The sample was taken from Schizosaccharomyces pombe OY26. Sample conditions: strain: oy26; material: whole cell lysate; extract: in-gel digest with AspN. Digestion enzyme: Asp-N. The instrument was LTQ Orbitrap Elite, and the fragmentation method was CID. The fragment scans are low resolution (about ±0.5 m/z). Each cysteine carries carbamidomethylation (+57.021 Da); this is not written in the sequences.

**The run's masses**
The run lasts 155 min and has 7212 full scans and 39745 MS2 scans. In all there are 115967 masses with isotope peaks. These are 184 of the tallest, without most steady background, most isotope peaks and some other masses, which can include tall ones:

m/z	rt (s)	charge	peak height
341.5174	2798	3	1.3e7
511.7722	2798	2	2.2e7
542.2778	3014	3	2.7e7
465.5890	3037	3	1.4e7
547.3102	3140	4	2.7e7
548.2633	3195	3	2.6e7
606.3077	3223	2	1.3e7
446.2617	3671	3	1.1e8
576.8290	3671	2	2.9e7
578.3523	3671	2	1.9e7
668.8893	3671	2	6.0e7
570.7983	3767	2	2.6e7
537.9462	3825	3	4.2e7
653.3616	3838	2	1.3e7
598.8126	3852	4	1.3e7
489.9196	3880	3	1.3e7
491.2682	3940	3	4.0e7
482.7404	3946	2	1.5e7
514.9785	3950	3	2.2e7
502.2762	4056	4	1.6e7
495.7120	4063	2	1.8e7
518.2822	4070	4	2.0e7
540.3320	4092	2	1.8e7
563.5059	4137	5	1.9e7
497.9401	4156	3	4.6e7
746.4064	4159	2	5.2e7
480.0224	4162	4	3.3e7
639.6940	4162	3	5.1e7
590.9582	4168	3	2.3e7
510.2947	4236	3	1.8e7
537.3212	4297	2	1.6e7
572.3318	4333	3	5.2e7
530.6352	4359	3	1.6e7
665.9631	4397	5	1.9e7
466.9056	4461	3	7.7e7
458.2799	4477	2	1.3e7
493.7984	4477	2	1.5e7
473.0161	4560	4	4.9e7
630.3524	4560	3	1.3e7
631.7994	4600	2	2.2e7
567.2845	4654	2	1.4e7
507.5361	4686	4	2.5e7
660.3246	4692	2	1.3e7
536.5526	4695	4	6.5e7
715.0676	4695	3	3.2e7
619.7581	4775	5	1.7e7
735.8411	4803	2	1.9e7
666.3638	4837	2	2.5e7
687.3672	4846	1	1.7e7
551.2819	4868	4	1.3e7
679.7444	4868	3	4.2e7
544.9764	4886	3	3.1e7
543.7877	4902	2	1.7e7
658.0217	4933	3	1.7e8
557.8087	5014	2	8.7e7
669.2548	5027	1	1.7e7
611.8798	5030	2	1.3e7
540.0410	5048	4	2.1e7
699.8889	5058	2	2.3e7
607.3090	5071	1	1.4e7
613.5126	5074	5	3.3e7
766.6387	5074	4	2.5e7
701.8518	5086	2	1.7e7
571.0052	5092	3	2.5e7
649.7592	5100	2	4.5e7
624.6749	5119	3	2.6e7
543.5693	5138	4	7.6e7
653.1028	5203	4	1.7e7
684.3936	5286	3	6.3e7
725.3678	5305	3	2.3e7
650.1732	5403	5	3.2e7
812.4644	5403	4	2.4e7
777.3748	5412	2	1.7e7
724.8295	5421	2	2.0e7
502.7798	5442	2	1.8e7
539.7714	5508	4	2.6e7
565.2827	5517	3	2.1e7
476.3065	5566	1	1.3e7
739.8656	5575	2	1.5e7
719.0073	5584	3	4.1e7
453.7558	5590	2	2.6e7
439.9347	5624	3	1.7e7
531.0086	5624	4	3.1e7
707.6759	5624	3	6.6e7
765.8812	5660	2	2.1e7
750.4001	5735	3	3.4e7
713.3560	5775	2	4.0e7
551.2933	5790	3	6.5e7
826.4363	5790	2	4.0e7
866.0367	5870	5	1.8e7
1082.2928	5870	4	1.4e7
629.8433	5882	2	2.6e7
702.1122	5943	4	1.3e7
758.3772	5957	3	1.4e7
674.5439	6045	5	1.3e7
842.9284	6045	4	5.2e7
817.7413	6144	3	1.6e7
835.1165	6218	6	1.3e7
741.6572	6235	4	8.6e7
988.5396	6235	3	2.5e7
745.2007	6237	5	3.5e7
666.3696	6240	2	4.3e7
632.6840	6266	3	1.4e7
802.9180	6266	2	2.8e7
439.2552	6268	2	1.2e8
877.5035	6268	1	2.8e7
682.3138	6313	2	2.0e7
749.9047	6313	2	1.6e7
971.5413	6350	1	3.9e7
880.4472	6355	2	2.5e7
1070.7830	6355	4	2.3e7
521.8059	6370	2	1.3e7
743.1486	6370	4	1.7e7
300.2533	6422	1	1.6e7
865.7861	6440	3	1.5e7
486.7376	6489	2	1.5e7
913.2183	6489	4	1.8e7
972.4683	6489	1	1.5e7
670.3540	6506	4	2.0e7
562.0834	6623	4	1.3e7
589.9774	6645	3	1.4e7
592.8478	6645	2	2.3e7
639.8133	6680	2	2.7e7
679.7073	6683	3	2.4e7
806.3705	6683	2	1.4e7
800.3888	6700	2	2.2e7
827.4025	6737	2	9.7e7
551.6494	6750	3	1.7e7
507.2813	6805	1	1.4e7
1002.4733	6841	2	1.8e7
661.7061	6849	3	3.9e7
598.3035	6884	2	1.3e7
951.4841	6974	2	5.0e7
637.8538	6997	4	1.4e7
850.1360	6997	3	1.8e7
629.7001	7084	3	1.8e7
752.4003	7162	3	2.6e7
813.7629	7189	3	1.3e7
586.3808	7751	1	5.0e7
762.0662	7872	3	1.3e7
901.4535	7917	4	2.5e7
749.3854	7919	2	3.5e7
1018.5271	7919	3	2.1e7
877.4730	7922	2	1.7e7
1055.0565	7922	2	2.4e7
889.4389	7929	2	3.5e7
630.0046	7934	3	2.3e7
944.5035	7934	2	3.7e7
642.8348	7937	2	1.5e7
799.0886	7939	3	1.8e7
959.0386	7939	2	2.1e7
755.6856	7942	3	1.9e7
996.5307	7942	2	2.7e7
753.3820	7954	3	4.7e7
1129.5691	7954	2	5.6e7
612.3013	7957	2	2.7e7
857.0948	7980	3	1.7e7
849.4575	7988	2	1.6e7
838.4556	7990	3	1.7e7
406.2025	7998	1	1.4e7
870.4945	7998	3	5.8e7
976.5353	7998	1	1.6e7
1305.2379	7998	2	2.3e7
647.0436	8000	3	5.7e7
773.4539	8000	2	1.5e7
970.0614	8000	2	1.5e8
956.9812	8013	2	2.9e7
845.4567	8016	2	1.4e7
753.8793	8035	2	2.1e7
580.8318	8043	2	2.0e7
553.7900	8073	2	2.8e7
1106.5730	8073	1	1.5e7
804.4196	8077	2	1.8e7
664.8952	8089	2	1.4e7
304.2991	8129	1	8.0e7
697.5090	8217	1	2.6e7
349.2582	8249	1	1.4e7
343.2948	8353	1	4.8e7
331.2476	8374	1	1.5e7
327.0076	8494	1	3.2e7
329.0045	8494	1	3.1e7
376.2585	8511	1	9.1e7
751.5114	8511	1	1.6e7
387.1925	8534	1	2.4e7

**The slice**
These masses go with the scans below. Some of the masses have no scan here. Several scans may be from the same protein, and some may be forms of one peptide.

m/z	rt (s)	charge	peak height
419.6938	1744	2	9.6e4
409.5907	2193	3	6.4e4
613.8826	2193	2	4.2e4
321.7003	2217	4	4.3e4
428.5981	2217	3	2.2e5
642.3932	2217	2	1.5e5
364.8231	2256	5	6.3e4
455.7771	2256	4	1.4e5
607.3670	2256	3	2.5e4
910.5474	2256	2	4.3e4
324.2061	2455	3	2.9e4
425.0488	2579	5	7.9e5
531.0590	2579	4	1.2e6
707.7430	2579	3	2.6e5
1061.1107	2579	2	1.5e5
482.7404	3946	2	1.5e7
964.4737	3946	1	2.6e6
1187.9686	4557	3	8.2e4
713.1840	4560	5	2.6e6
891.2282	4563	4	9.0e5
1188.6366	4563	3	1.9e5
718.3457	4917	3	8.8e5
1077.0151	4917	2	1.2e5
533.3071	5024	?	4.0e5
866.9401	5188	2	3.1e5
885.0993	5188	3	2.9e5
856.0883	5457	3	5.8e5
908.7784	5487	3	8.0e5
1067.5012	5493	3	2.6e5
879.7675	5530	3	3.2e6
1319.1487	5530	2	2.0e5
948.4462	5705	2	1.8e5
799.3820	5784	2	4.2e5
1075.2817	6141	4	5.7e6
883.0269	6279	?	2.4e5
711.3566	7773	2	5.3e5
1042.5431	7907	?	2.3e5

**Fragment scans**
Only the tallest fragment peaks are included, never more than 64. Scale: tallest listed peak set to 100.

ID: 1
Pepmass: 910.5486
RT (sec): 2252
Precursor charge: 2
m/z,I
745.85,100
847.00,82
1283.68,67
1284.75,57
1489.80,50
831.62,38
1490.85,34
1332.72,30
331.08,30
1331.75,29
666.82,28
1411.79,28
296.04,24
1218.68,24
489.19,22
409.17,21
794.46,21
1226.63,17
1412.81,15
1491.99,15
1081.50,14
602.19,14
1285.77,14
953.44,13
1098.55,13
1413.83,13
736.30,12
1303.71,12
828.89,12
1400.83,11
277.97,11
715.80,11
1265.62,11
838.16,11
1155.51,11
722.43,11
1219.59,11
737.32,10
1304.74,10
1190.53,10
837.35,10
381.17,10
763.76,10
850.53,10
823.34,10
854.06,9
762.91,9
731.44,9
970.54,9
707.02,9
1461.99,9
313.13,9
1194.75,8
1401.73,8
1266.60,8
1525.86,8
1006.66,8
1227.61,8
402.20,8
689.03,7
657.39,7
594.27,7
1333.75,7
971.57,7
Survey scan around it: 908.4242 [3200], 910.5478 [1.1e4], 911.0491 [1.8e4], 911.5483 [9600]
Identified fragments:
- 331.08: y3
- 402.20: y4
- 489.19: y5
- 602.19: y6
- 970.54: y9
- 1098.55: y10
- 1226.63: y12
- 1283.68: y13
- 1411.79: y14
- 762.91: y15^2
- 831.62: y16^2
- 296.04: b3
- 409.17: b4
- 594.27: b6
- 722.43: b8
- 850.53: b9
- 1006.66: b10
- 1218.68: b12
- 1331.75: b13
- 1489.80: b15
- 745.85: b15^2
- 313.13: y3-18
- 953.44: y9-17
- 277.97: b3-18
- 657.39: b13-18^2
- 1400.83: b14-18
- 381.17: a4
- 1303.71: a13
- 971.57: y9 iso1
- 1219.59: b12 iso1
- 1227.61: y12 iso1
- 1284.75: y13 iso1
- 1412.81: y14 iso1
- 1490.85: b15 iso1
Candidate: SAHLKGGAKRVIISAPSK
Confidence in the match: near certain
Other possibilities: none found
Source protein: Glyceraldehyde-3-phosphate dehydrogenase 1 (tdh1, P78958) (or a close relative)

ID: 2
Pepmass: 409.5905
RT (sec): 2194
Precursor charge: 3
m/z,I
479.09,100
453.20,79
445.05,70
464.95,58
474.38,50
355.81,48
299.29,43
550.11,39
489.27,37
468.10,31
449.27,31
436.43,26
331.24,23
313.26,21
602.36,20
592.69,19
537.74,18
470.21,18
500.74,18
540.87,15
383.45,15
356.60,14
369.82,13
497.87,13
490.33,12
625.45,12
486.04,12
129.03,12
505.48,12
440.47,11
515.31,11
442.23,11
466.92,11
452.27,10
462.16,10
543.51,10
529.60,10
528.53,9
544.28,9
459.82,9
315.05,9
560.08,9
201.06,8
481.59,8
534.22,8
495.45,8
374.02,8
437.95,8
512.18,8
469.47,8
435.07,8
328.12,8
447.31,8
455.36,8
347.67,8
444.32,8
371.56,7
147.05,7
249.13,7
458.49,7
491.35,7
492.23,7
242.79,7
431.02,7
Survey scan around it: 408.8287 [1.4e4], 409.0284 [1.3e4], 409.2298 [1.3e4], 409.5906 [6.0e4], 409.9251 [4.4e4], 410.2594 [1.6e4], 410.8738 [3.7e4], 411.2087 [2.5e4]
Compared with scan 1, this peptide measures about 593.33 Da lighter. Shared peaks include that scan's y3, y5 and y6. Moved by the same mass, divided by the ion's charge: that scan's b12 to 625.45 (b6 here), b15^2 to 449.27 (b9^2 here).
Identified fragments:
- 147.05: y1
- 331.24: y3
- 489.27: y5
- 602.36: y6
- 486.04: y9^2
- 550.11: y10^2
- 625.45: b6
- 369.82: b7^2
- 449.27: b9^2
- 313.26: b6^2 or y3-18
- 540.87: b11^2 or y10-18^2
- 490.33: y5 iso1
Candidate: GAKRVIISAPSK
Confidence in the match: near certain
Other possibilities: none found
Source protein: Glyceraldehyde-3-phosphate dehydrogenase 1 (tdh1, P78958) (or a close relative)

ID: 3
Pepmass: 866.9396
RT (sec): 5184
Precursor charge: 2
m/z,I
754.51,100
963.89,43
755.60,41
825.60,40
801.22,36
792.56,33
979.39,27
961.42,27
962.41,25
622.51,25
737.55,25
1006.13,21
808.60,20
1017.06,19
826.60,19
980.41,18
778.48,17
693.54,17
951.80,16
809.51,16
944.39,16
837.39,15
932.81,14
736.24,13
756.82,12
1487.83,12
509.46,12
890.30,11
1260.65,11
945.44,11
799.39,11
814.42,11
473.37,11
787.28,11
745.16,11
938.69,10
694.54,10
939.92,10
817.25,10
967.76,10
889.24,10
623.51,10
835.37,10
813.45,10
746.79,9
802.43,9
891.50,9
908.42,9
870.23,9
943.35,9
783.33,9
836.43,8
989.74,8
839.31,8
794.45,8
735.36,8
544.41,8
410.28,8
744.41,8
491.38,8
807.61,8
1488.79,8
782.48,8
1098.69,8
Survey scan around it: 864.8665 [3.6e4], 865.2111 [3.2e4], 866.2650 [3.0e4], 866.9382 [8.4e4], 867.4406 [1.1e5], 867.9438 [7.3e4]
Identified fragments:
- 473.37: y4
- 544.41: y5
- 754.51: y7
- 825.60: y8
- 938.69: y9
- 1098.69: y10
- 908.42: b8
- 979.39: b9
- 1260.65: b12
- 1487.83: b14
- 801.22: b15^2
- 737.55: y7-17
- 890.30: b8-18
- 961.42: b9-18
- 755.60: y7 iso1
- 826.60: y8 iso1
- 980.41: b9 iso1
- 1488.79: b14 iso1
Candidate: ASCTTNCLAPLAKVIN
Confidence in the match: near certain
Other possibilities: none found
Source protein: Glyceraldehyde-3-phosphate dehydrogenase 1 (tdh1, P78958) (or a close relative)

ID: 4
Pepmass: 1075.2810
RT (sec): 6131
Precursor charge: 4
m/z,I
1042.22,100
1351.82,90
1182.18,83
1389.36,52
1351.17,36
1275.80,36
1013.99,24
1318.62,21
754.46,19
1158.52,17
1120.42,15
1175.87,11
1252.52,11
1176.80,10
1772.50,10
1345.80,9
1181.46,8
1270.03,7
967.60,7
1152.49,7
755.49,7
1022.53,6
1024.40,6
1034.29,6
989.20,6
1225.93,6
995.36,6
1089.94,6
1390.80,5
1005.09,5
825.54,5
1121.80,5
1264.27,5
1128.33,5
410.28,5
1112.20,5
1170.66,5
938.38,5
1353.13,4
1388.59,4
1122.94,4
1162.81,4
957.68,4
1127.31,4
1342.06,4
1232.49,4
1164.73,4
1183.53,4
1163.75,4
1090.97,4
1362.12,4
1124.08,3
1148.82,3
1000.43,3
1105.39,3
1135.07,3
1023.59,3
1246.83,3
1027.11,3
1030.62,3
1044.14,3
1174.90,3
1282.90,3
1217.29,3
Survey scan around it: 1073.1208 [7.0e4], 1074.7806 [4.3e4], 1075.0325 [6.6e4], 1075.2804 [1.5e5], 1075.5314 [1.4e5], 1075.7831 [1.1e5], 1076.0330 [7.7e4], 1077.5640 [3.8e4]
Identified fragments:
- 754.46: y7
- 825.54: y8
- 967.60: y18^2
- 1182.18: b21^2
- 1282.90: b23^2
- 1318.62: b24^2
- 1120.42: b30^3
- 1175.87: b32-18^3 or b32-17^3
- 1351.17: y25^2 or b37^3
- 755.49: y7 iso1
Candidate: DAPM[Oxidation]YVVGVNEEKFNPSEKVISNASCTTNCLAPLAKVIN as its M+2 isotope
Confidence in the match: toss-up
Other possibilities: DAPM[Oxidation]YVVGVNEEKFNPSEKVISN[Deamidated]ASCTTNCLAPLAKVIN as its M+1 isotope, long shot; DAPM[Oxidation]YVVGVN[Deamidated]EEKFNPSEKVISNASCTTNCLAPLAKVIN as its M+1 isotope, long shot; DAPM[Oxidation]YVVGVNEEKFN[Deamidated]PSEKVISNASCTTNCLAPLAKVIN as its M+1 isotope, long shot
The 1 Da shift has two readings: isotope or deamidation.
Source protein: Glyceraldehyde-3-phosphate dehydrogenase 1 (tdh1, P78958)

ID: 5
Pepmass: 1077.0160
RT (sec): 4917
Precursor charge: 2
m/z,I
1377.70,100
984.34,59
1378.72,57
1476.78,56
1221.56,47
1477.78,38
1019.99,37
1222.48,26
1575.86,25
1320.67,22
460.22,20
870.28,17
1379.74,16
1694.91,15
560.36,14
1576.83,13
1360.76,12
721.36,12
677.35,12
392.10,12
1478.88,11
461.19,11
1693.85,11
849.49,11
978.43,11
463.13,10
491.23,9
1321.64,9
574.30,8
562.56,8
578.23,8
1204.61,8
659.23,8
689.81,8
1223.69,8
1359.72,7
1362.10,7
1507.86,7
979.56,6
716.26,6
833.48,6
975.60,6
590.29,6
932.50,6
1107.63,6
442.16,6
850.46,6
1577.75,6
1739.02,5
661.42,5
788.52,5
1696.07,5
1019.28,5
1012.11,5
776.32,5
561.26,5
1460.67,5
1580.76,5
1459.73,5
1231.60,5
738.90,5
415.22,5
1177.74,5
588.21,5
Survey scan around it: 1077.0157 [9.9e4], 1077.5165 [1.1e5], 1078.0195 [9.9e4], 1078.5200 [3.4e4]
Identified fragments:
- 460.22: y4
- 574.30: y5
- 721.36: y6
- 849.49: y7
- 978.43: y8
- 1107.63: y9
- 1221.56: y10
- 1320.67: y11
- 1377.70: y12
- 1476.78: y13
- 738.90: y13^2
- 1575.86: y14
- 788.52: y14^2
- 1739.02: y15
- 870.28: y15^2
- 984.34: y17^2
- 1019.99: y18^2
- 415.22: b4
- 578.23: b5
- 677.35: b6
- 776.32: b7
- 833.48: b8
- 932.50: b9
- 1693.85: b15
- 1204.61: y10-17
- 1359.72: y12-18
- 1360.76: y12-17
- 1459.73: y13-17
- 560.36: b5-18
- 659.23: b6-18
- 850.46: y7 iso1
- 979.56: y8 iso1
- 1222.48: y10 iso1
- 1321.64: y11 iso1
- 1378.72: y12 iso1
- 1460.67: y13-17 iso1
- 1477.78: y13 iso1
- 1576.83: y14 iso1
Candidate: DAPMYVVGVNEEKFNPSEK
Confidence in the match: near certain
Other possibilities: none found
Source protein: Glyceraldehyde-3-phosphate dehydrogenase 1 (tdh1, P78958)

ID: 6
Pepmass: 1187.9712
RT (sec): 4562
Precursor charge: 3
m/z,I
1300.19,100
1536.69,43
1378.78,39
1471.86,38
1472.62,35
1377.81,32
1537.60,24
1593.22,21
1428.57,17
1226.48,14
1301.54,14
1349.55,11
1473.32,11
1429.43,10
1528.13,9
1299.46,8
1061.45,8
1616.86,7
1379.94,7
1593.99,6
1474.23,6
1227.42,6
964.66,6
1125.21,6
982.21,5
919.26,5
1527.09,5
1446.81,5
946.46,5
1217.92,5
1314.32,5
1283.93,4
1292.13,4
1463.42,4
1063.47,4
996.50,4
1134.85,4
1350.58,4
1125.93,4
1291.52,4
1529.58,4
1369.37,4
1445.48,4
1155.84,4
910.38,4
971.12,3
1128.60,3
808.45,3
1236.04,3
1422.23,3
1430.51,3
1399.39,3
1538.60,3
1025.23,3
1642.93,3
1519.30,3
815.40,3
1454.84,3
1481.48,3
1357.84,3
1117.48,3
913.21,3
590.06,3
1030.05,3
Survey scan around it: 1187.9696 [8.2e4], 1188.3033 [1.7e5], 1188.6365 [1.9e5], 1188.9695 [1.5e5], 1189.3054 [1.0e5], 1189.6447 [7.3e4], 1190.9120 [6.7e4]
Identified fragments:
- 1283.93: y13
- 996.50: y20^2
- 1125.21: y22^2
- 1226.48: y24^2
- 1300.19: y25^2
- 1349.55: y26^2
- 1377.81: y27^2
- 1428.57: y28^2
- 1471.86: y29^2
- 1536.69: y30^2
- 1593.22: y31^2
- 808.45: b7
- 964.66: b9
- 1528.13: b29-18^2 or y30-17^2
Candidate: DYVIESTGVFTTQETASAHLKGGAKRVIISAPSK
Confidence in the match: very likely
Other possibilities: none found
Source protein: Glyceraldehyde-3-phosphate dehydrogenase 1 (tdh1, P78958)

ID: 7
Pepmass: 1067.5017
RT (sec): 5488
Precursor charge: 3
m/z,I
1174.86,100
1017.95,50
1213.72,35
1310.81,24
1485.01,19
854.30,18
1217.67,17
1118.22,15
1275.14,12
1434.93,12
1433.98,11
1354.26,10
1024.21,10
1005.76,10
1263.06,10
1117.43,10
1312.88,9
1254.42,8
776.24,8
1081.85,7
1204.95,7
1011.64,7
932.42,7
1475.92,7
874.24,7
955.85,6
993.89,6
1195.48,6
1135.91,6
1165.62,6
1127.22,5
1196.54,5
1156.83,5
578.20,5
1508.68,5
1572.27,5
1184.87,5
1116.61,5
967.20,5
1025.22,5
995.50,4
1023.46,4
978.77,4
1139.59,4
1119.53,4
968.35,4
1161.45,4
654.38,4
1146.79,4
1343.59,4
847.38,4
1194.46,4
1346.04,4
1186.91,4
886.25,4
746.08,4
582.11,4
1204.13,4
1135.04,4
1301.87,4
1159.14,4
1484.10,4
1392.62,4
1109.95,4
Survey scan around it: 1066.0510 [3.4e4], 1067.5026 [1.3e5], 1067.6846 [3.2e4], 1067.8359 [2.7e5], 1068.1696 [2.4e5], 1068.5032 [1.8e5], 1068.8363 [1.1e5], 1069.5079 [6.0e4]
Against scan 5, this peptide measures about 1047.47 Da heavier. Shared peaks include scan 5's b5, b7 and b9. Moved by the same mass, divided by the ion's charge: that scan's y13^2 to 1263.06 (y23^2 here).
Identified fragments:
- 582.11: y5
- 854.30: y8
- 1194.46: y11
- 1135.04: y20^2
- 1263.06: y23^2
- 1005.76: y27^3
- 578.20: b5
- 776.24: b7
- 932.42: b9
- 847.38: b15^2
- 1117.43: b20^2
- 1217.67: b22^2
- 1433.98: b26^2
- 1392.62: y13-18
Candidate: DAPMYVVGVNEEKFNPSEKVISNASCTTN
Confidence in the match: very likely
Other possibilities: none found
Source protein: Glyceraldehyde-3-phosphate dehydrogenase 1 (tdh1, P78958)

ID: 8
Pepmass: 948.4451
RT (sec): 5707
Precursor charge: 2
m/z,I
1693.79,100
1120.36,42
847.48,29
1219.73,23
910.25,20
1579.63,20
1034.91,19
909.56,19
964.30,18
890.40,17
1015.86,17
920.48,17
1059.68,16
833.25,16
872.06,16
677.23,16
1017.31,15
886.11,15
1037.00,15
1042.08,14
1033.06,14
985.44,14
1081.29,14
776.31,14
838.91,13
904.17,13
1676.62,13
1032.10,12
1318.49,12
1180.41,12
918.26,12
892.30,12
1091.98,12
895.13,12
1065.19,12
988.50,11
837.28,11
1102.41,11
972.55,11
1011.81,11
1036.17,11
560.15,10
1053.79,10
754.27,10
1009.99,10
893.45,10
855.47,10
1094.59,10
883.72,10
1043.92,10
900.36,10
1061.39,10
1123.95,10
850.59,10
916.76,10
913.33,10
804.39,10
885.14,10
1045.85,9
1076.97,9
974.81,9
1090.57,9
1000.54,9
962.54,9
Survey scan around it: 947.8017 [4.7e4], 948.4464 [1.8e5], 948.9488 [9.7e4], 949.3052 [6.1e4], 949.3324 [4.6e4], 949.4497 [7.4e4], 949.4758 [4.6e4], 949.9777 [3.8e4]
Compared with scan 5, the neutral mass is about 257.14 Da lighter. Shared peaks include scan 5's b6, b7 and b15. Moved by the same mass, divided by the ion's charge: that scan's y10 to 964.30 (y8 here), y12 to 1120.36 (y10 here), y14 to 1318.49 (y12 here), y17^2 to 855.47 (y15^2 here).
Identified fragments:
- 964.30: y8
- 1120.36: y10
- 1318.49: y12
- 855.47: y15^2
- 677.23: b6
- 776.31: b7
- 1579.63: b14
- 1693.79: b15
- 1102.41: y10-18
- 560.15: b5-18
- 1676.62: b15-17
- 833.25: b8 or y7-17
Candidate: DAPMYVVGVNEEKFNPS
Confidence in the match: near certain
Other possibilities: none found
Source protein: Glyceraldehyde-3-phosphate dehydrogenase 1 (tdh1, P78958)

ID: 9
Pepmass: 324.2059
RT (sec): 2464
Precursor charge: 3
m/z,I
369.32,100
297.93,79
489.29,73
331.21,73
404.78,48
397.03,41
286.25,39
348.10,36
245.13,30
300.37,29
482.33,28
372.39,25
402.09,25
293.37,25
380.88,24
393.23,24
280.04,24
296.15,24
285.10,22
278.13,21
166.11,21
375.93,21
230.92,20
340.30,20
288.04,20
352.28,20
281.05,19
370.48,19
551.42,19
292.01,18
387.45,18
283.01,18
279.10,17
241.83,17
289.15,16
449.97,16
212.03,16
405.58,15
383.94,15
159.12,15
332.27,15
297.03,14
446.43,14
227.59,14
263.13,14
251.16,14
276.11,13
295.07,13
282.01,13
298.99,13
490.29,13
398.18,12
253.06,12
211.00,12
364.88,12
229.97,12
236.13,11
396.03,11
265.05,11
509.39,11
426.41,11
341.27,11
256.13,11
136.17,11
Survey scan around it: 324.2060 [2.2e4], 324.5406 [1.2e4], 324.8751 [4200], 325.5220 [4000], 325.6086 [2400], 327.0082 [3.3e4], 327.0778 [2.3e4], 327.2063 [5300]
Relative to scan 2, the neutral mass is about 256.15 Da lighter. Shared peaks include scan 2's y3 and y5. Moved by the same mass, divided by the ion's charge: that scan's b7^2 to 241.83 (b4^2 here).
Identified fragments:
- 331.21: y3
- 489.29: y5
- 245.13: y5^2
- 256.13: b2
- 482.33: b4
- 241.83: b4^2
- 352.28: b3-17
- 369.32: b3 or b7^2
- 490.29: y5 iso1
Candidate: RVIISAPSK
Confidence in the match: near certain
Other possibilities: none found
Source protein: Glyceraldehyde-3-phosphate dehydrogenase 1 (tdh1, P78958) (or a close relative)

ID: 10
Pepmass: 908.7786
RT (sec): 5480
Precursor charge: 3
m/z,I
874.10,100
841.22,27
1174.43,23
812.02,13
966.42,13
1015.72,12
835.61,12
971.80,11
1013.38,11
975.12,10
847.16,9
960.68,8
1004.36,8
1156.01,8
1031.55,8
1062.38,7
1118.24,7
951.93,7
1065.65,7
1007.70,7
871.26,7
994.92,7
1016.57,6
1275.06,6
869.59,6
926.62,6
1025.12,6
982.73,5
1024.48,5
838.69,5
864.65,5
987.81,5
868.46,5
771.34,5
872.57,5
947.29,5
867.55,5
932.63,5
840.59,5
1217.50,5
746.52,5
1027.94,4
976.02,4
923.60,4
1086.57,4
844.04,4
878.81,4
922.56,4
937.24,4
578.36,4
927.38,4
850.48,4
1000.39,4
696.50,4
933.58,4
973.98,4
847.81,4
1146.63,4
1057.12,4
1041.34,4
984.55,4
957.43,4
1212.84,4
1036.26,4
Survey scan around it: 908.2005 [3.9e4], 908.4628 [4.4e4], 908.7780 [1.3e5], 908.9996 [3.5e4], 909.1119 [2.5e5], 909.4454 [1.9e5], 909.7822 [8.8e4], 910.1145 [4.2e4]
Identified fragments:
- 1031.55: y10
- 975.12: y18^2
- 578.36: b5
- 1174.43: b21^2
- 874.10: b24^3
- 1013.38: y10-18
- 1015.72: y19-18^2
- 966.42: y18-18^2 or y18-17^2
Candidate: DAPMYVVGVNEEKFNPSEKVISNAS
Confidence in the match: very likely
Other possibilities: none found
Source protein: Glyceraldehyde-3-phosphate dehydrogenase 1 (tdh1, P78958)

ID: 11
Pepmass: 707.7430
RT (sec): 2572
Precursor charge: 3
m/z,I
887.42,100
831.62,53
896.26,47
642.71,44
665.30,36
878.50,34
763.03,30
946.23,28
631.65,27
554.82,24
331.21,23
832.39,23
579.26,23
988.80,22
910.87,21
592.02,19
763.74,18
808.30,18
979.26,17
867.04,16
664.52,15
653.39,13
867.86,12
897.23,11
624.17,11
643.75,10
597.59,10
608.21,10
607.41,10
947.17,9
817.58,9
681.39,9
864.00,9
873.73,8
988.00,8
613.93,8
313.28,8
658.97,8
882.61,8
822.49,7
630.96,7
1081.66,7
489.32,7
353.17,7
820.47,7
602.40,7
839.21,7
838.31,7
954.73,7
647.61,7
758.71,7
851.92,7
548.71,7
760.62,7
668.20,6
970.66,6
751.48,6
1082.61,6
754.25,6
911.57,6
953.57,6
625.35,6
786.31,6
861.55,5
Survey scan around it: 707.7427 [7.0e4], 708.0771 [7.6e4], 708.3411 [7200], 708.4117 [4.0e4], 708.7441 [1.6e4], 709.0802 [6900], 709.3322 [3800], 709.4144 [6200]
Against scan 1, the neutral mass is about 301.12 Da heavier. Recurring here: scan 1's y3, y5, y6, y9, y15^2 and y16^2. Moved by the same mass, divided by the ion's charge: that scan's b15^2 to 896.26 (b18^2 here).
Identified fragments:
- 331.21: y3
- 489.32: y5
- 602.40: y6
- 970.66: y9
- 613.93: y12^2
- 642.71: y13^2
- 763.03: y15^2
- 831.62: y16^2
- 554.82: y16^3
- 867.04: y17^2
- 910.87: y18^2
- 946.23: y19^2
- 838.31: b8
- 760.62: b15^2
- 896.26: b18^2
- 313.28: y3-18
- 953.57: y9-17
- 579.26: b6-18
- 820.47: b8-18
- 878.50: b9-17
- 979.26: b20-18^2
- 887.42: b18-18^2 or b18-17^2
Candidate: ETASAHLKGGAKRVIISAPSK
Confidence in the match: near certain
Other possibilities: none found
Source protein: Glyceraldehyde-3-phosphate dehydrogenase 1 (tdh1, P78958) (or a close relative)

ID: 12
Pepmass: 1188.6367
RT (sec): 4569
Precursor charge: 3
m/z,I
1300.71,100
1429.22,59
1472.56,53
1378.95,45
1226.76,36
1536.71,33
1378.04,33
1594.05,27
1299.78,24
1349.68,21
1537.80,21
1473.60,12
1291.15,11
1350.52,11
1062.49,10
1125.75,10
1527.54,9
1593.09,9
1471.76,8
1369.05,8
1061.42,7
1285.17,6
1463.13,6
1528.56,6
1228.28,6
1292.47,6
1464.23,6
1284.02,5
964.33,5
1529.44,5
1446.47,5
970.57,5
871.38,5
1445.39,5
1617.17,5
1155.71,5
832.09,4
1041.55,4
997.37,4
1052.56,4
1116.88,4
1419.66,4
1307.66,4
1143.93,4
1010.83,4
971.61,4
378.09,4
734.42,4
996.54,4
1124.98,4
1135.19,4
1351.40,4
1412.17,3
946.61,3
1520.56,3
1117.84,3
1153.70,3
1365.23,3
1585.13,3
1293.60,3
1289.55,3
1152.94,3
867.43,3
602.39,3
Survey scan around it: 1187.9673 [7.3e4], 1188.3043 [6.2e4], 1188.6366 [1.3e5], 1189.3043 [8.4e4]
Identified fragments:
- 602.39: y6
- 970.57: y9
- 1226.76: y12
- 996.54: y20^2
- 1061.42: y21^2
- 1299.78: y25^2
- 1349.68: y26^2
- 1378.04: y27^2
- 1536.71: y30^2
- 1593.09: y31^2
- 1062.49: y31^3
- 378.09: b3
- 964.33: b9
- 1527.54: y30-18^2
- 1291.15: y25-18^2 or y25-17^2
- 1471.76: y29^2 or b28-18^2
- 971.61: y9 iso1
Candidate: DYVIESTGVFTTQETASAHLKGGAKRVIISAPSK as its M+2 isotope
Confidence in the match: likely
Other possibilities: DYVIESTGVFTTQ[Deamidated]ETASAHLKGGAKRVIISAPSK as its M+1 isotope, long shot
The 1 Da shift has two readings: isotope or deamidation.
Source protein: Glyceraldehyde-3-phosphate dehydrogenase 1 (tdh1, P78958)

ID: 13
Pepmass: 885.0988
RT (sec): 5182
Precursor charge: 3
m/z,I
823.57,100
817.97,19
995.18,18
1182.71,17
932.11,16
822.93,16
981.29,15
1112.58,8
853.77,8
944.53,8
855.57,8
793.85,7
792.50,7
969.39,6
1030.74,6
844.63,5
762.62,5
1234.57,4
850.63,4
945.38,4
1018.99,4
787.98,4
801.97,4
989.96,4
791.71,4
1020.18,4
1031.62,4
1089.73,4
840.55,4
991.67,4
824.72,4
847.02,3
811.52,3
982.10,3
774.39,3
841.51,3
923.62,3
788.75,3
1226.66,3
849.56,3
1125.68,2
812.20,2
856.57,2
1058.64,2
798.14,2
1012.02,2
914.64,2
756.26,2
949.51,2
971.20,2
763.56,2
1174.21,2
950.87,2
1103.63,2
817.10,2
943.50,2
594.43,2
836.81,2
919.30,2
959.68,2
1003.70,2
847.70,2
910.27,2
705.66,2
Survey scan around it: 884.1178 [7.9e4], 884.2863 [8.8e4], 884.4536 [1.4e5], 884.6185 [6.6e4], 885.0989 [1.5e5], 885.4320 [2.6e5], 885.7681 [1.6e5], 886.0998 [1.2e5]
Identified fragments:
- 944.53: y9
- 1058.64: y10
- 853.77: y15^2
- 981.29: y18^2
- 823.57: y22^3
- 792.50: b7
- 945.38: y9 iso1
Candidate: DAPM[Oxidation]YVVGVNEEKFNPSEKVISNA
Confidence in the match: very likely
Other possibilities: none found
Source protein: Glyceraldehyde-3-phosphate dehydrogenase 1 (tdh1, P78958)

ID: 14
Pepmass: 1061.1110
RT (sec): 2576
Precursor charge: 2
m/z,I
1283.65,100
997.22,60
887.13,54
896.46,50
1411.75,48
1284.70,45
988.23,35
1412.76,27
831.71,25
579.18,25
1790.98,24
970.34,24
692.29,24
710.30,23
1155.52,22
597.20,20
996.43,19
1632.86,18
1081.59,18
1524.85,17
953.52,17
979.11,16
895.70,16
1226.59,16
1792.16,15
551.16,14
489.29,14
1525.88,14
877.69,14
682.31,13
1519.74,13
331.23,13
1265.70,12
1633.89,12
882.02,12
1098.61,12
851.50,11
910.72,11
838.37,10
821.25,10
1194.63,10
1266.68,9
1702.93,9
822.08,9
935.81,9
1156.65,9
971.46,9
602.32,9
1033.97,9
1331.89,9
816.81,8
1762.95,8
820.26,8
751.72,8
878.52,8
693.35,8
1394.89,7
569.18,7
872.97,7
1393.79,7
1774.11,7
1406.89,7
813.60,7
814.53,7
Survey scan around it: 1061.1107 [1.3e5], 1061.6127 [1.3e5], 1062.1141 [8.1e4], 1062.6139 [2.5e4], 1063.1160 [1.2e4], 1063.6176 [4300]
The same neutral mass as scan 11, in a different charge state and at about the same time. Recurring here: that scan's b8, b18^2, y3, y5, y6, y16^2 and y18^2.
Identified fragments:
- 331.23: y3
- 489.29: y5
- 602.32: y6
- 1098.61: y10
- 1226.59: y12
- 1283.65: y13
- 1411.75: y14
- 1524.85: y15
- 831.71: y16^2
- 910.72: y18^2
- 996.43: y20^2
- 597.20: b6
- 710.30: b7
- 838.37: b8
- 1406.89: b14
- 1519.74: b15
- 1632.86: b16
- 1790.98: b18
- 896.46: b18^2
- 988.23: b20^2
- 953.52: y9-17
- 1081.59: y10-17
- 1265.70: y13-18
- 1393.79: y14-18
- 1394.89: y14-17
- 579.18: b6-18
- 692.29: b7-18
- 820.26: b8-18
- 821.25: b8-17
- 1702.93: b17-17
- 887.13: b18-18^2
- 569.18: a6
- 682.31: a7
- 1762.95: a18
- 693.35: b7-18 iso1
- 1284.70: y13 iso1
- 1412.76: y14 iso1
- 1525.88: y15 iso1
- 1633.89: b16 iso1
- 1792.16: b18 iso1
Candidate: ETASAHLKGGAKRVIISAPSK
Confidence in the match: near certain
Other possibilities: none found
Source protein: Glyceraldehyde-3-phosphate dehydrogenase 1 (tdh1, P78958) (or a close relative)

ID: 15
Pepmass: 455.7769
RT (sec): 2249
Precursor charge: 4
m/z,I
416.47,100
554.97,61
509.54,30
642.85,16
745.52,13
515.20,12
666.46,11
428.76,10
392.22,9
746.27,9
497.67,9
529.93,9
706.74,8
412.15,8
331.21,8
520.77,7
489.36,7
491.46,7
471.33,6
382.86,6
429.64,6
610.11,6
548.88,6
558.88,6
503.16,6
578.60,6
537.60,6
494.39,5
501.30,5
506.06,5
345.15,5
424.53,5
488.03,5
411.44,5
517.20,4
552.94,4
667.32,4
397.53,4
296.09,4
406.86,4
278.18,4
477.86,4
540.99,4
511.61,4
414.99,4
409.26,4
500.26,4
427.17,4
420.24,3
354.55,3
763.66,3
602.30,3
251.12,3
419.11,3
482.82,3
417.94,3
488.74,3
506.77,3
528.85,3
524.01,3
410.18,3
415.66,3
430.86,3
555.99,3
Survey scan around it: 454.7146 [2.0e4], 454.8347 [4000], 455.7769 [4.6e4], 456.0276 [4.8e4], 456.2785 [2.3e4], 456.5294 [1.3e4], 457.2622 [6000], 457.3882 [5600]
The same neutral mass as scan 1, at another charge and at about the same time. Shared peaks include that scan's b3, b4, b15^2, y3, y5 and y6.
Identified fragments:
- 331.21: y3
- 489.36: y5
- 602.30: y6
- 642.85: y13^2
- 428.76: y13^3
- 706.74: y14^2
- 554.97: y16^3
- 296.09: b3
- 409.26: b4
- 666.46: b13^2
- 745.52: b15^2
- 497.67: b15^3
- 529.93: b16^3
Candidate: SAHLKGGAKRVIISAPSK
Confidence in the match: near certain
Other possibilities: none found
Source protein: Glyceraldehyde-3-phosphate dehydrogenase 1 (tdh1, P78958) (or a close relative)

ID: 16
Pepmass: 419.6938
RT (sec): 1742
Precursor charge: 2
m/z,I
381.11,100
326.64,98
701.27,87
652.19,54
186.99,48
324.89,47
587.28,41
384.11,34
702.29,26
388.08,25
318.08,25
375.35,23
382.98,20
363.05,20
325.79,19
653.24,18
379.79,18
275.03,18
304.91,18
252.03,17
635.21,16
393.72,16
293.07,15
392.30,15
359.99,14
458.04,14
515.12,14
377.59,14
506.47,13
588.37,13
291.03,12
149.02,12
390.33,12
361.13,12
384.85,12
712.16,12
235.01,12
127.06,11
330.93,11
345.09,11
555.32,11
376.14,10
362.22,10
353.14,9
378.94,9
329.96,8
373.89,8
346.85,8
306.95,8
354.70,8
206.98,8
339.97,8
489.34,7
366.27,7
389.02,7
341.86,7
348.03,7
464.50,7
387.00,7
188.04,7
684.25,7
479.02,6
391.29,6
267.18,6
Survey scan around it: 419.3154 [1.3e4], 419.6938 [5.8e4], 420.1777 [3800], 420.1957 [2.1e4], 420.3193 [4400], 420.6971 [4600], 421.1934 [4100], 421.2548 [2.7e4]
Identified fragments:
- 186.99: y2
- 458.04: y4
- 587.28: y5
- 701.27: y6
- 252.03: b2
- 381.11: b3
- 652.19: b5
- 326.64: b5^2
- 684.25: y6-17
- 235.01: b2-17
- 363.05: b3-18
- 635.21: b5-17
- 353.14: a3
- 588.37: y5 iso1
- 653.24: b5 iso1
- 702.29: y6 iso1
Candidate: HNERDPA
Confidence in the match: near certain
Other possibilities: none found
Source protein: Glyceraldehyde-3-phosphate dehydrogenase 1 (tdh1, P78958) (or a close relative)

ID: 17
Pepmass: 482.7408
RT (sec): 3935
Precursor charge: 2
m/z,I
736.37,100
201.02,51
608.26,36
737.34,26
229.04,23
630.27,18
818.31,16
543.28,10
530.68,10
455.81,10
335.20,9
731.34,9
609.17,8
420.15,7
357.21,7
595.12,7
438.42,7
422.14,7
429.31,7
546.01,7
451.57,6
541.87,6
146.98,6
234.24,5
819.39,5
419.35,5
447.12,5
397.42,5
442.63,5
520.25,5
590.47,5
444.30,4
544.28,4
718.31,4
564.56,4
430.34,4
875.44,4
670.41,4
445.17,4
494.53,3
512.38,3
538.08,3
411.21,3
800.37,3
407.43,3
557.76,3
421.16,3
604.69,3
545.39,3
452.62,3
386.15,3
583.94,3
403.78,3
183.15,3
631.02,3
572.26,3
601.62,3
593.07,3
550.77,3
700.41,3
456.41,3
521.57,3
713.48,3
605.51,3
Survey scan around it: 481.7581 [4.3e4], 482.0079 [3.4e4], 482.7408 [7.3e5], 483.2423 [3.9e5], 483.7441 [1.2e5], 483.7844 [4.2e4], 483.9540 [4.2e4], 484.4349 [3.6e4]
Identified fragments:
- 146.98: y2
- 335.20: y4
- 422.14: y5
- 608.26: y6
- 736.37: y7
- 229.04: b2
- 357.21: b3
- 543.28: b4
- 630.27: b5
- 731.34: b6
- 818.31: b7
- 875.44: b8
- 718.31: y7-18
- 800.37: b7-18
- 201.02: a2
- 544.28: b4 iso1
- 609.17: y6 iso1
- 737.34: y7 iso1
- 819.39: b7 iso1
Candidate: DIKWSTSGA
Confidence in the match: near certain
Other possibilities: none found
Source protein: Glyceraldehyde-3-phosphate dehydrogenase 1 (tdh1, P78958)

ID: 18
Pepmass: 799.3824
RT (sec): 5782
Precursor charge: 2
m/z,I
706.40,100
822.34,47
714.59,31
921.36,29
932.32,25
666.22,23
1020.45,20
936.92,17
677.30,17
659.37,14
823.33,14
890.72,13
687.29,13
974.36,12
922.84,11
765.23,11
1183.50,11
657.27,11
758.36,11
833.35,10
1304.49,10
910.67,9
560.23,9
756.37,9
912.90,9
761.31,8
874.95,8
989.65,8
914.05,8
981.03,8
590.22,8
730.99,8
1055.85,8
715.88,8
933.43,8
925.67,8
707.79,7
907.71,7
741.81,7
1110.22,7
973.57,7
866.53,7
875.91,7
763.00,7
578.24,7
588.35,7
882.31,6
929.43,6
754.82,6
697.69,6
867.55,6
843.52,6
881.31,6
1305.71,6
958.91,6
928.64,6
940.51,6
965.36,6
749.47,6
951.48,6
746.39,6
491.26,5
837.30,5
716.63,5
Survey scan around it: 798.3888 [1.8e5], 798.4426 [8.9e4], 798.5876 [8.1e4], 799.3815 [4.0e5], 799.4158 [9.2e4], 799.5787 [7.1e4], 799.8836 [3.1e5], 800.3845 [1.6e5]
Relative to scan 8, the neutral mass is about 298.13 Da lighter. Recurring here: that scan's b6. Shifted by that mass, divided by the ion's charge: that scan's y8 to 666.22 (y5 here), y10 to 822.34 (y7 here), y12 to 1020.45 (y9 here), y15^2 to 706.40 (y12^2 here).
Identified fragments:
- 666.22: y5
- 765.23: y6
- 822.34: y7
- 921.36: y8
- 1020.45: y9
- 1183.50: y10
- 706.40: y12^2
- 741.81: y13^2
- 578.24: b5
- 677.30: b6
- 833.35: b8
- 932.32: b9
- 1304.49: b12
- 560.23: b5-18
- 758.36: b7-18
- 823.33: y7 iso1
- 933.43: b9 iso1
Candidate: DAPMYVVGVNEEKF
Confidence in the match: near certain
Other possibilities: none found
Source protein: Glyceraldehyde-3-phosphate dehydrogenase 1 (tdh1, P78958)

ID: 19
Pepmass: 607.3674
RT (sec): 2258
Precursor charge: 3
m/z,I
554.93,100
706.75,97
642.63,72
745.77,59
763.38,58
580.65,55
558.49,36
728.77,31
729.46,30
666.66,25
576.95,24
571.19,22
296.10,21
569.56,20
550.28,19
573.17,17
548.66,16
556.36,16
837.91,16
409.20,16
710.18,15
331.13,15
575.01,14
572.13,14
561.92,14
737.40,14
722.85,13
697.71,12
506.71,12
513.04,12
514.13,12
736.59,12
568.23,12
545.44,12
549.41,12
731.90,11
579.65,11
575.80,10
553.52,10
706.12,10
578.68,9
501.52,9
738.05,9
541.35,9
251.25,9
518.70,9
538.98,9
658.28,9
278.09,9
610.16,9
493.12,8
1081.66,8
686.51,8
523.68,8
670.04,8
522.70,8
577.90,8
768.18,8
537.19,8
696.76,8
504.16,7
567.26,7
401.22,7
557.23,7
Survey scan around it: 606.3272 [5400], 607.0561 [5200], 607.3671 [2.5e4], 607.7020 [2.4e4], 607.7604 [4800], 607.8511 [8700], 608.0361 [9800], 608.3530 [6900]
The same neutral mass as scan 15, in a different charge state and at about the same time. The peaks in common include scan 15's b3, b4, b13^2, b15^2, y3, y13^2, y14^2 and y16^3.
Identified fragments:
- 331.13: y3
- 550.28: y10^2
- 642.63: y13^2
- 706.75: y14^2
- 763.38: y15^2
- 554.93: y16^3
- 578.68: y17^3
- 296.10: b3
- 409.20: b4
- 537.19: b5
- 504.16: b10^2
- 553.52: b11^2
- 610.16: b12^2
- 666.66: b13^2
- 710.18: b14^2
- 745.77: b15^2
- 278.09: b3-18
- 736.59: b15-18^2
Candidate: SAHLKGGAKRVIISAPSK
Confidence in the match: near certain
Other possibilities: none found
Source protein: Glyceraldehyde-3-phosphate dehydrogenase 1 (tdh1, P78958) (or a close relative)

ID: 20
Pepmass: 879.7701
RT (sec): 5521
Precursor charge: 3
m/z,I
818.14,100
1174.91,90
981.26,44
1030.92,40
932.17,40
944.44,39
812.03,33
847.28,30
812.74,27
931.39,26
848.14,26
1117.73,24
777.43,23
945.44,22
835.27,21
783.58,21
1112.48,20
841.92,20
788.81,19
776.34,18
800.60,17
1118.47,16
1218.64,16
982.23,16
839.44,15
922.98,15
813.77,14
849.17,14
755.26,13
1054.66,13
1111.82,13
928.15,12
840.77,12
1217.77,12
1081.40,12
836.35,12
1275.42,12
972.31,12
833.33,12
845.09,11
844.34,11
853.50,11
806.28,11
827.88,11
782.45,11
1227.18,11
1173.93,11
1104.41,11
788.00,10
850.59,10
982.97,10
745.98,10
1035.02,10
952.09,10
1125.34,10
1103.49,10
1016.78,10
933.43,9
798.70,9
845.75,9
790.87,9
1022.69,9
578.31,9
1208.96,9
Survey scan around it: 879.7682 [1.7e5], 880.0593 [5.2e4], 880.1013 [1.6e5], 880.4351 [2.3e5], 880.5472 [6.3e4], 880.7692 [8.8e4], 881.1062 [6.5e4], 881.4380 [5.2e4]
Compared with scan 13, this peptide measures about 15.99 Da lighter. Shared peaks include that scan's y9, y15^2 and y18^2. Moved by the same mass, divided by the ion's charge: scan 13's b7 to 776.34, y22^3 to 818.14.
Identified fragments:
- 944.44: y9
- 853.50: y15^2
- 931.39: y17^2
- 981.26: y18^2
- 1030.92: y19^2
- 818.14: y22^3
- 776.34: b7
- 833.33: b8
- 1117.73: b20^2
- 1173.93: b21^2
- 847.28: y8 or b15^2
- 945.44: y9 iso1
Candidate: DAPMYVVGVNEEKFNPSEKVISNA
Confidence in the match: near certain
Other possibilities: none found
Source protein: Glyceraldehyde-3-phosphate dehydrogenase 1 (tdh1, P78958)

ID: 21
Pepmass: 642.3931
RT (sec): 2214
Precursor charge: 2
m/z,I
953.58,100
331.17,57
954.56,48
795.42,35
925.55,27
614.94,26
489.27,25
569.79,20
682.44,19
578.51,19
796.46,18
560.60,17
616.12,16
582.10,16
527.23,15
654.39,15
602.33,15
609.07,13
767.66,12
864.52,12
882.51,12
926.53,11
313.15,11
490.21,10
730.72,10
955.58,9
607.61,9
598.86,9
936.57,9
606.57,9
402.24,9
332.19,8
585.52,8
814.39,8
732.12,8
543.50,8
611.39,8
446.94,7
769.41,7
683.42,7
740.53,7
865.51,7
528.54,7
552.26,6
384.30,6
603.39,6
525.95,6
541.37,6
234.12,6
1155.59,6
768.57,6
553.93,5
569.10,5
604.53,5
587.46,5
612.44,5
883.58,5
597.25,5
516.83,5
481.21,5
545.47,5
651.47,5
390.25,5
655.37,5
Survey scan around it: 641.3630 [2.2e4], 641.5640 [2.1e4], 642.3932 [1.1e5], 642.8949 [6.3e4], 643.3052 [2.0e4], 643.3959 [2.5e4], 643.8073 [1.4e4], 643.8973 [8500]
Relative to scan 2, this peptide measures about 57.02 Da heavier. Shared peaks include scan 2's y3, y5 and y6. Shifted by that mass: scan 2's b6 to 682.44 (b7 here).
Identified fragments:
- 234.12: y2
- 331.17: y3
- 402.24: y4
- 489.27: y5
- 602.33: y6
- 814.39: y8
- 585.52: y11^2
- 682.44: b7
- 795.42: b8
- 882.51: b9
- 953.58: b10
- 313.15: y3-18
- 384.30: y4-18
- 552.26: b6-17
- 864.52: b9-18
- 936.57: b10-17
- 654.39: a7
- 925.55: a10
- 490.21: y5 iso1
- 603.39: y6 iso1
- 683.42: b7 iso1
- 883.58: b9 iso1
- 954.56: b10 iso1
Candidate: GGAKRVIISAPSK
Confidence in the match: near certain
Other possibilities: none found
Source protein: Glyceraldehyde-3-phosphate dehydrogenase 1 (tdh1, P78958) (or a close relative)

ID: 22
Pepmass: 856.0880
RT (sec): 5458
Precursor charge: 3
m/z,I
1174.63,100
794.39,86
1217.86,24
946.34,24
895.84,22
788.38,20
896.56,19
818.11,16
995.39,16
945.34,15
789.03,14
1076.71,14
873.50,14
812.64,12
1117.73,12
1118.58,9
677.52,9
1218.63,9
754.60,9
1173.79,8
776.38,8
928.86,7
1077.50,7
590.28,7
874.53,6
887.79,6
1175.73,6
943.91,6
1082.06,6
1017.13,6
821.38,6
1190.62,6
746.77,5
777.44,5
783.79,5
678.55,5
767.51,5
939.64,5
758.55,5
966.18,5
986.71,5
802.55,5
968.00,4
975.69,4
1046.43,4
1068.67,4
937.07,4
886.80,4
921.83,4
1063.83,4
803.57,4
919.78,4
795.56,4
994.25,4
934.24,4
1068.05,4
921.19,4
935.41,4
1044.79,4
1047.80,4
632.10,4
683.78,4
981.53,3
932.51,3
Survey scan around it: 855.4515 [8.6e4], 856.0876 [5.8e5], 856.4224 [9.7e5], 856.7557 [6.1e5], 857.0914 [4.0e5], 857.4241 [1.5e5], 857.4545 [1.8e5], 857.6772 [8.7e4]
Against scan 20, the neutral mass is about 71.05 Da lighter. Shared peaks include that scan's b20^2. Shifted by that mass, divided by the ion's charge: that scan's y9 to 873.50 (y8 here), y18^2 to 945.34 (y17^2 here), y22^3 to 794.39 (y21^3 here).
Identified fragments:
- 873.50: y8
- 945.34: y17^2
- 1076.71: y19^2
- 1190.62: y21^2
- 794.39: y21^3
- 677.52: b6
- 932.51: b9
- 1046.43: b10
- 1117.73: b20^2
- 1217.86: b22^2
- 776.38: y7 or b7
- 818.11: y14^2 or y22^3
- 895.84: y16^2 or b16^2
- 678.55: b6 iso1
- 874.53: y8 iso1
Candidate: DAPMYVVGVNEEKFNPSEKVISN
Confidence in the match: near certain
Other possibilities: none found
Source protein: Glyceraldehyde-3-phosphate dehydrogenase 1 (tdh1, P78958)

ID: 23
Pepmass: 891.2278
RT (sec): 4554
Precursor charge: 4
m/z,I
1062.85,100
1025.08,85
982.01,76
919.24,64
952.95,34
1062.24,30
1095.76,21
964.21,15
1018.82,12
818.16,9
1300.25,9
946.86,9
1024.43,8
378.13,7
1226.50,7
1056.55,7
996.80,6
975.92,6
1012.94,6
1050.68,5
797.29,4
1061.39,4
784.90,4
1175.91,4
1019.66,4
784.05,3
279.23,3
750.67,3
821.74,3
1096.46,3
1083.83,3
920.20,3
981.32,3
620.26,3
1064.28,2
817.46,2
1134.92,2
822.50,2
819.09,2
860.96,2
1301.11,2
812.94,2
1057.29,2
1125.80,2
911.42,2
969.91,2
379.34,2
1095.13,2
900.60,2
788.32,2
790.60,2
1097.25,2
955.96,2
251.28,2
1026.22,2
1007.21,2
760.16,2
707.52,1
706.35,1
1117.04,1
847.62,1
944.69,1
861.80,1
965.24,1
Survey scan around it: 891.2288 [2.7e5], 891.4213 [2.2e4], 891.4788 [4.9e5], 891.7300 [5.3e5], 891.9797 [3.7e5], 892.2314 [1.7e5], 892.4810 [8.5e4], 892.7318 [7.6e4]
Identified fragments:
- 1226.50: y12
- 784.05: y23^3
- 818.16: y24^3
- 919.24: y27^3
- 952.95: y28^3
- 1024.43: y30^3
- 1062.24: y31^3
- 1095.76: y32^3
- 378.13: b3
- 620.26: b5
- 964.21: b9
- 1025.08: b29^3
- 797.29: y8-17
- 946.86: y28-17^3 or y28-18^3
- 965.24: b9 iso1
Candidate: DYVIESTGVFTTQETASAHLKGGAKRVIISAPSK
Confidence in the match: near certain
Other possibilities: none found
Source protein: Glyceraldehyde-3-phosphate dehydrogenase 1 (tdh1, P78958)

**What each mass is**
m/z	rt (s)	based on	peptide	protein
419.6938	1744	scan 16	HNERDPA	tdh1 (or a close relative)
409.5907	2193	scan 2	GAKRVIISAPSK	tdh1 (or a close relative)
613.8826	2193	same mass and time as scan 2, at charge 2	GAKRVIISAPSK	tdh1 (or a close relative)
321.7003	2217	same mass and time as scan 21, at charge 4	GGAKRVIISAPSK	tdh1 (or a close relative)
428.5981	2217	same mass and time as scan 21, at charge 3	GGAKRVIISAPSK	tdh1 (or a close relative)
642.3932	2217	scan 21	GGAKRVIISAPSK	tdh1 (or a close relative)
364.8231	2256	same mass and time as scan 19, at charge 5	SAHLKGGAKRVIISAPSK	tdh1 (or a close relative)
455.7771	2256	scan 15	SAHLKGGAKRVIISAPSK	tdh1 (or a close relative)
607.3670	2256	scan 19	SAHLKGGAKRVIISAPSK	tdh1 (or a close relative)
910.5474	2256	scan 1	SAHLKGGAKRVIISAPSK	tdh1 (or a close relative)
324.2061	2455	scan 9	RVIISAPSK	tdh1 (or a close relative)
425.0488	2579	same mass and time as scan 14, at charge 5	ETASAHLKGGAKRVIISAPSK	tdh1 (or a close relative)
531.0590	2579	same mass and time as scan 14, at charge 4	ETASAHLKGGAKRVIISAPSK	tdh1 (or a close relative)
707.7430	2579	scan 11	ETASAHLKGGAKRVIISAPSK	tdh1 (or a close relative)
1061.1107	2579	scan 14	ETASAHLKGGAKRVIISAPSK	tdh1 (or a close relative)
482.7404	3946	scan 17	DIKWSTSGA	tdh1
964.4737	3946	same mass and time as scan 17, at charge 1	DIKWSTSGA	tdh1
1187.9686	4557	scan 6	DYVIESTGVFTTQETASAHLKGGAKRVIISAPSK	tdh1
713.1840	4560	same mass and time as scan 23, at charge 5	DYVIESTGVFTTQETASAHLKGGAKRVIISAPSK	tdh1
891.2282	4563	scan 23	DYVIESTGVFTTQETASAHLKGGAKRVIISAPSK	tdh1
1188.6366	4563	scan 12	DYVIESTGVFTTQETASAHLKGGAKRVIISAPSK as its M+2 isotope (uncertain)	tdh1
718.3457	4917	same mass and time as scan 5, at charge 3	DAPMYVVGVNEEKFNPSEK	tdh1
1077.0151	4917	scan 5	DAPMYVVGVNEEKFNPSEK	tdh1
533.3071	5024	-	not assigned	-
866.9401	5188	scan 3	ASCTTNCLAPLAKVIN	tdh1 (or a close relative)
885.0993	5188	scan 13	DAPM[Oxidation]YVVGVNEEKFNPSEKVISNA	tdh1
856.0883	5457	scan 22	DAPMYVVGVNEEKFNPSEKVISN	tdh1
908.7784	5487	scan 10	DAPMYVVGVNEEKFNPSEKVISNAS	tdh1
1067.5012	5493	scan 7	DAPMYVVGVNEEKFNPSEKVISNASCTTN	tdh1
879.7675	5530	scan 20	DAPMYVVGVNEEKFNPSEKVISNA	tdh1
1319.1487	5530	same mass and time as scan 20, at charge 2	DAPMYVVGVNEEKFNPSEKVISNA	tdh1
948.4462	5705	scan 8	DAPMYVVGVNEEKFNPS	tdh1
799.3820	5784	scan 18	DAPMYVVGVNEEKF	tdh1
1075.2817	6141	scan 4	DAPM[Oxidation]YVVGVNEEKFNPSEKVISNASCTTNCLAPLAKVIN as its M+2 isotope (uncertain)	tdh1
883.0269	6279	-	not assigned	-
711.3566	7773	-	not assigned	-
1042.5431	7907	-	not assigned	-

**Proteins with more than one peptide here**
- Scans 1, 2, 3, 4, 5, 6, 7, 8, 9, 10, 11, 12, 13, 14, 15, 16, 17, 18, 19, 20, 21, 22 and 23: 17 peptides of Glyceraldehyde-3-phosphate dehydrogenase 1 (tdh1, P78958). These scans cover residues 77-165 of its 336 residues. 7 of the peptides could also come from a close relative.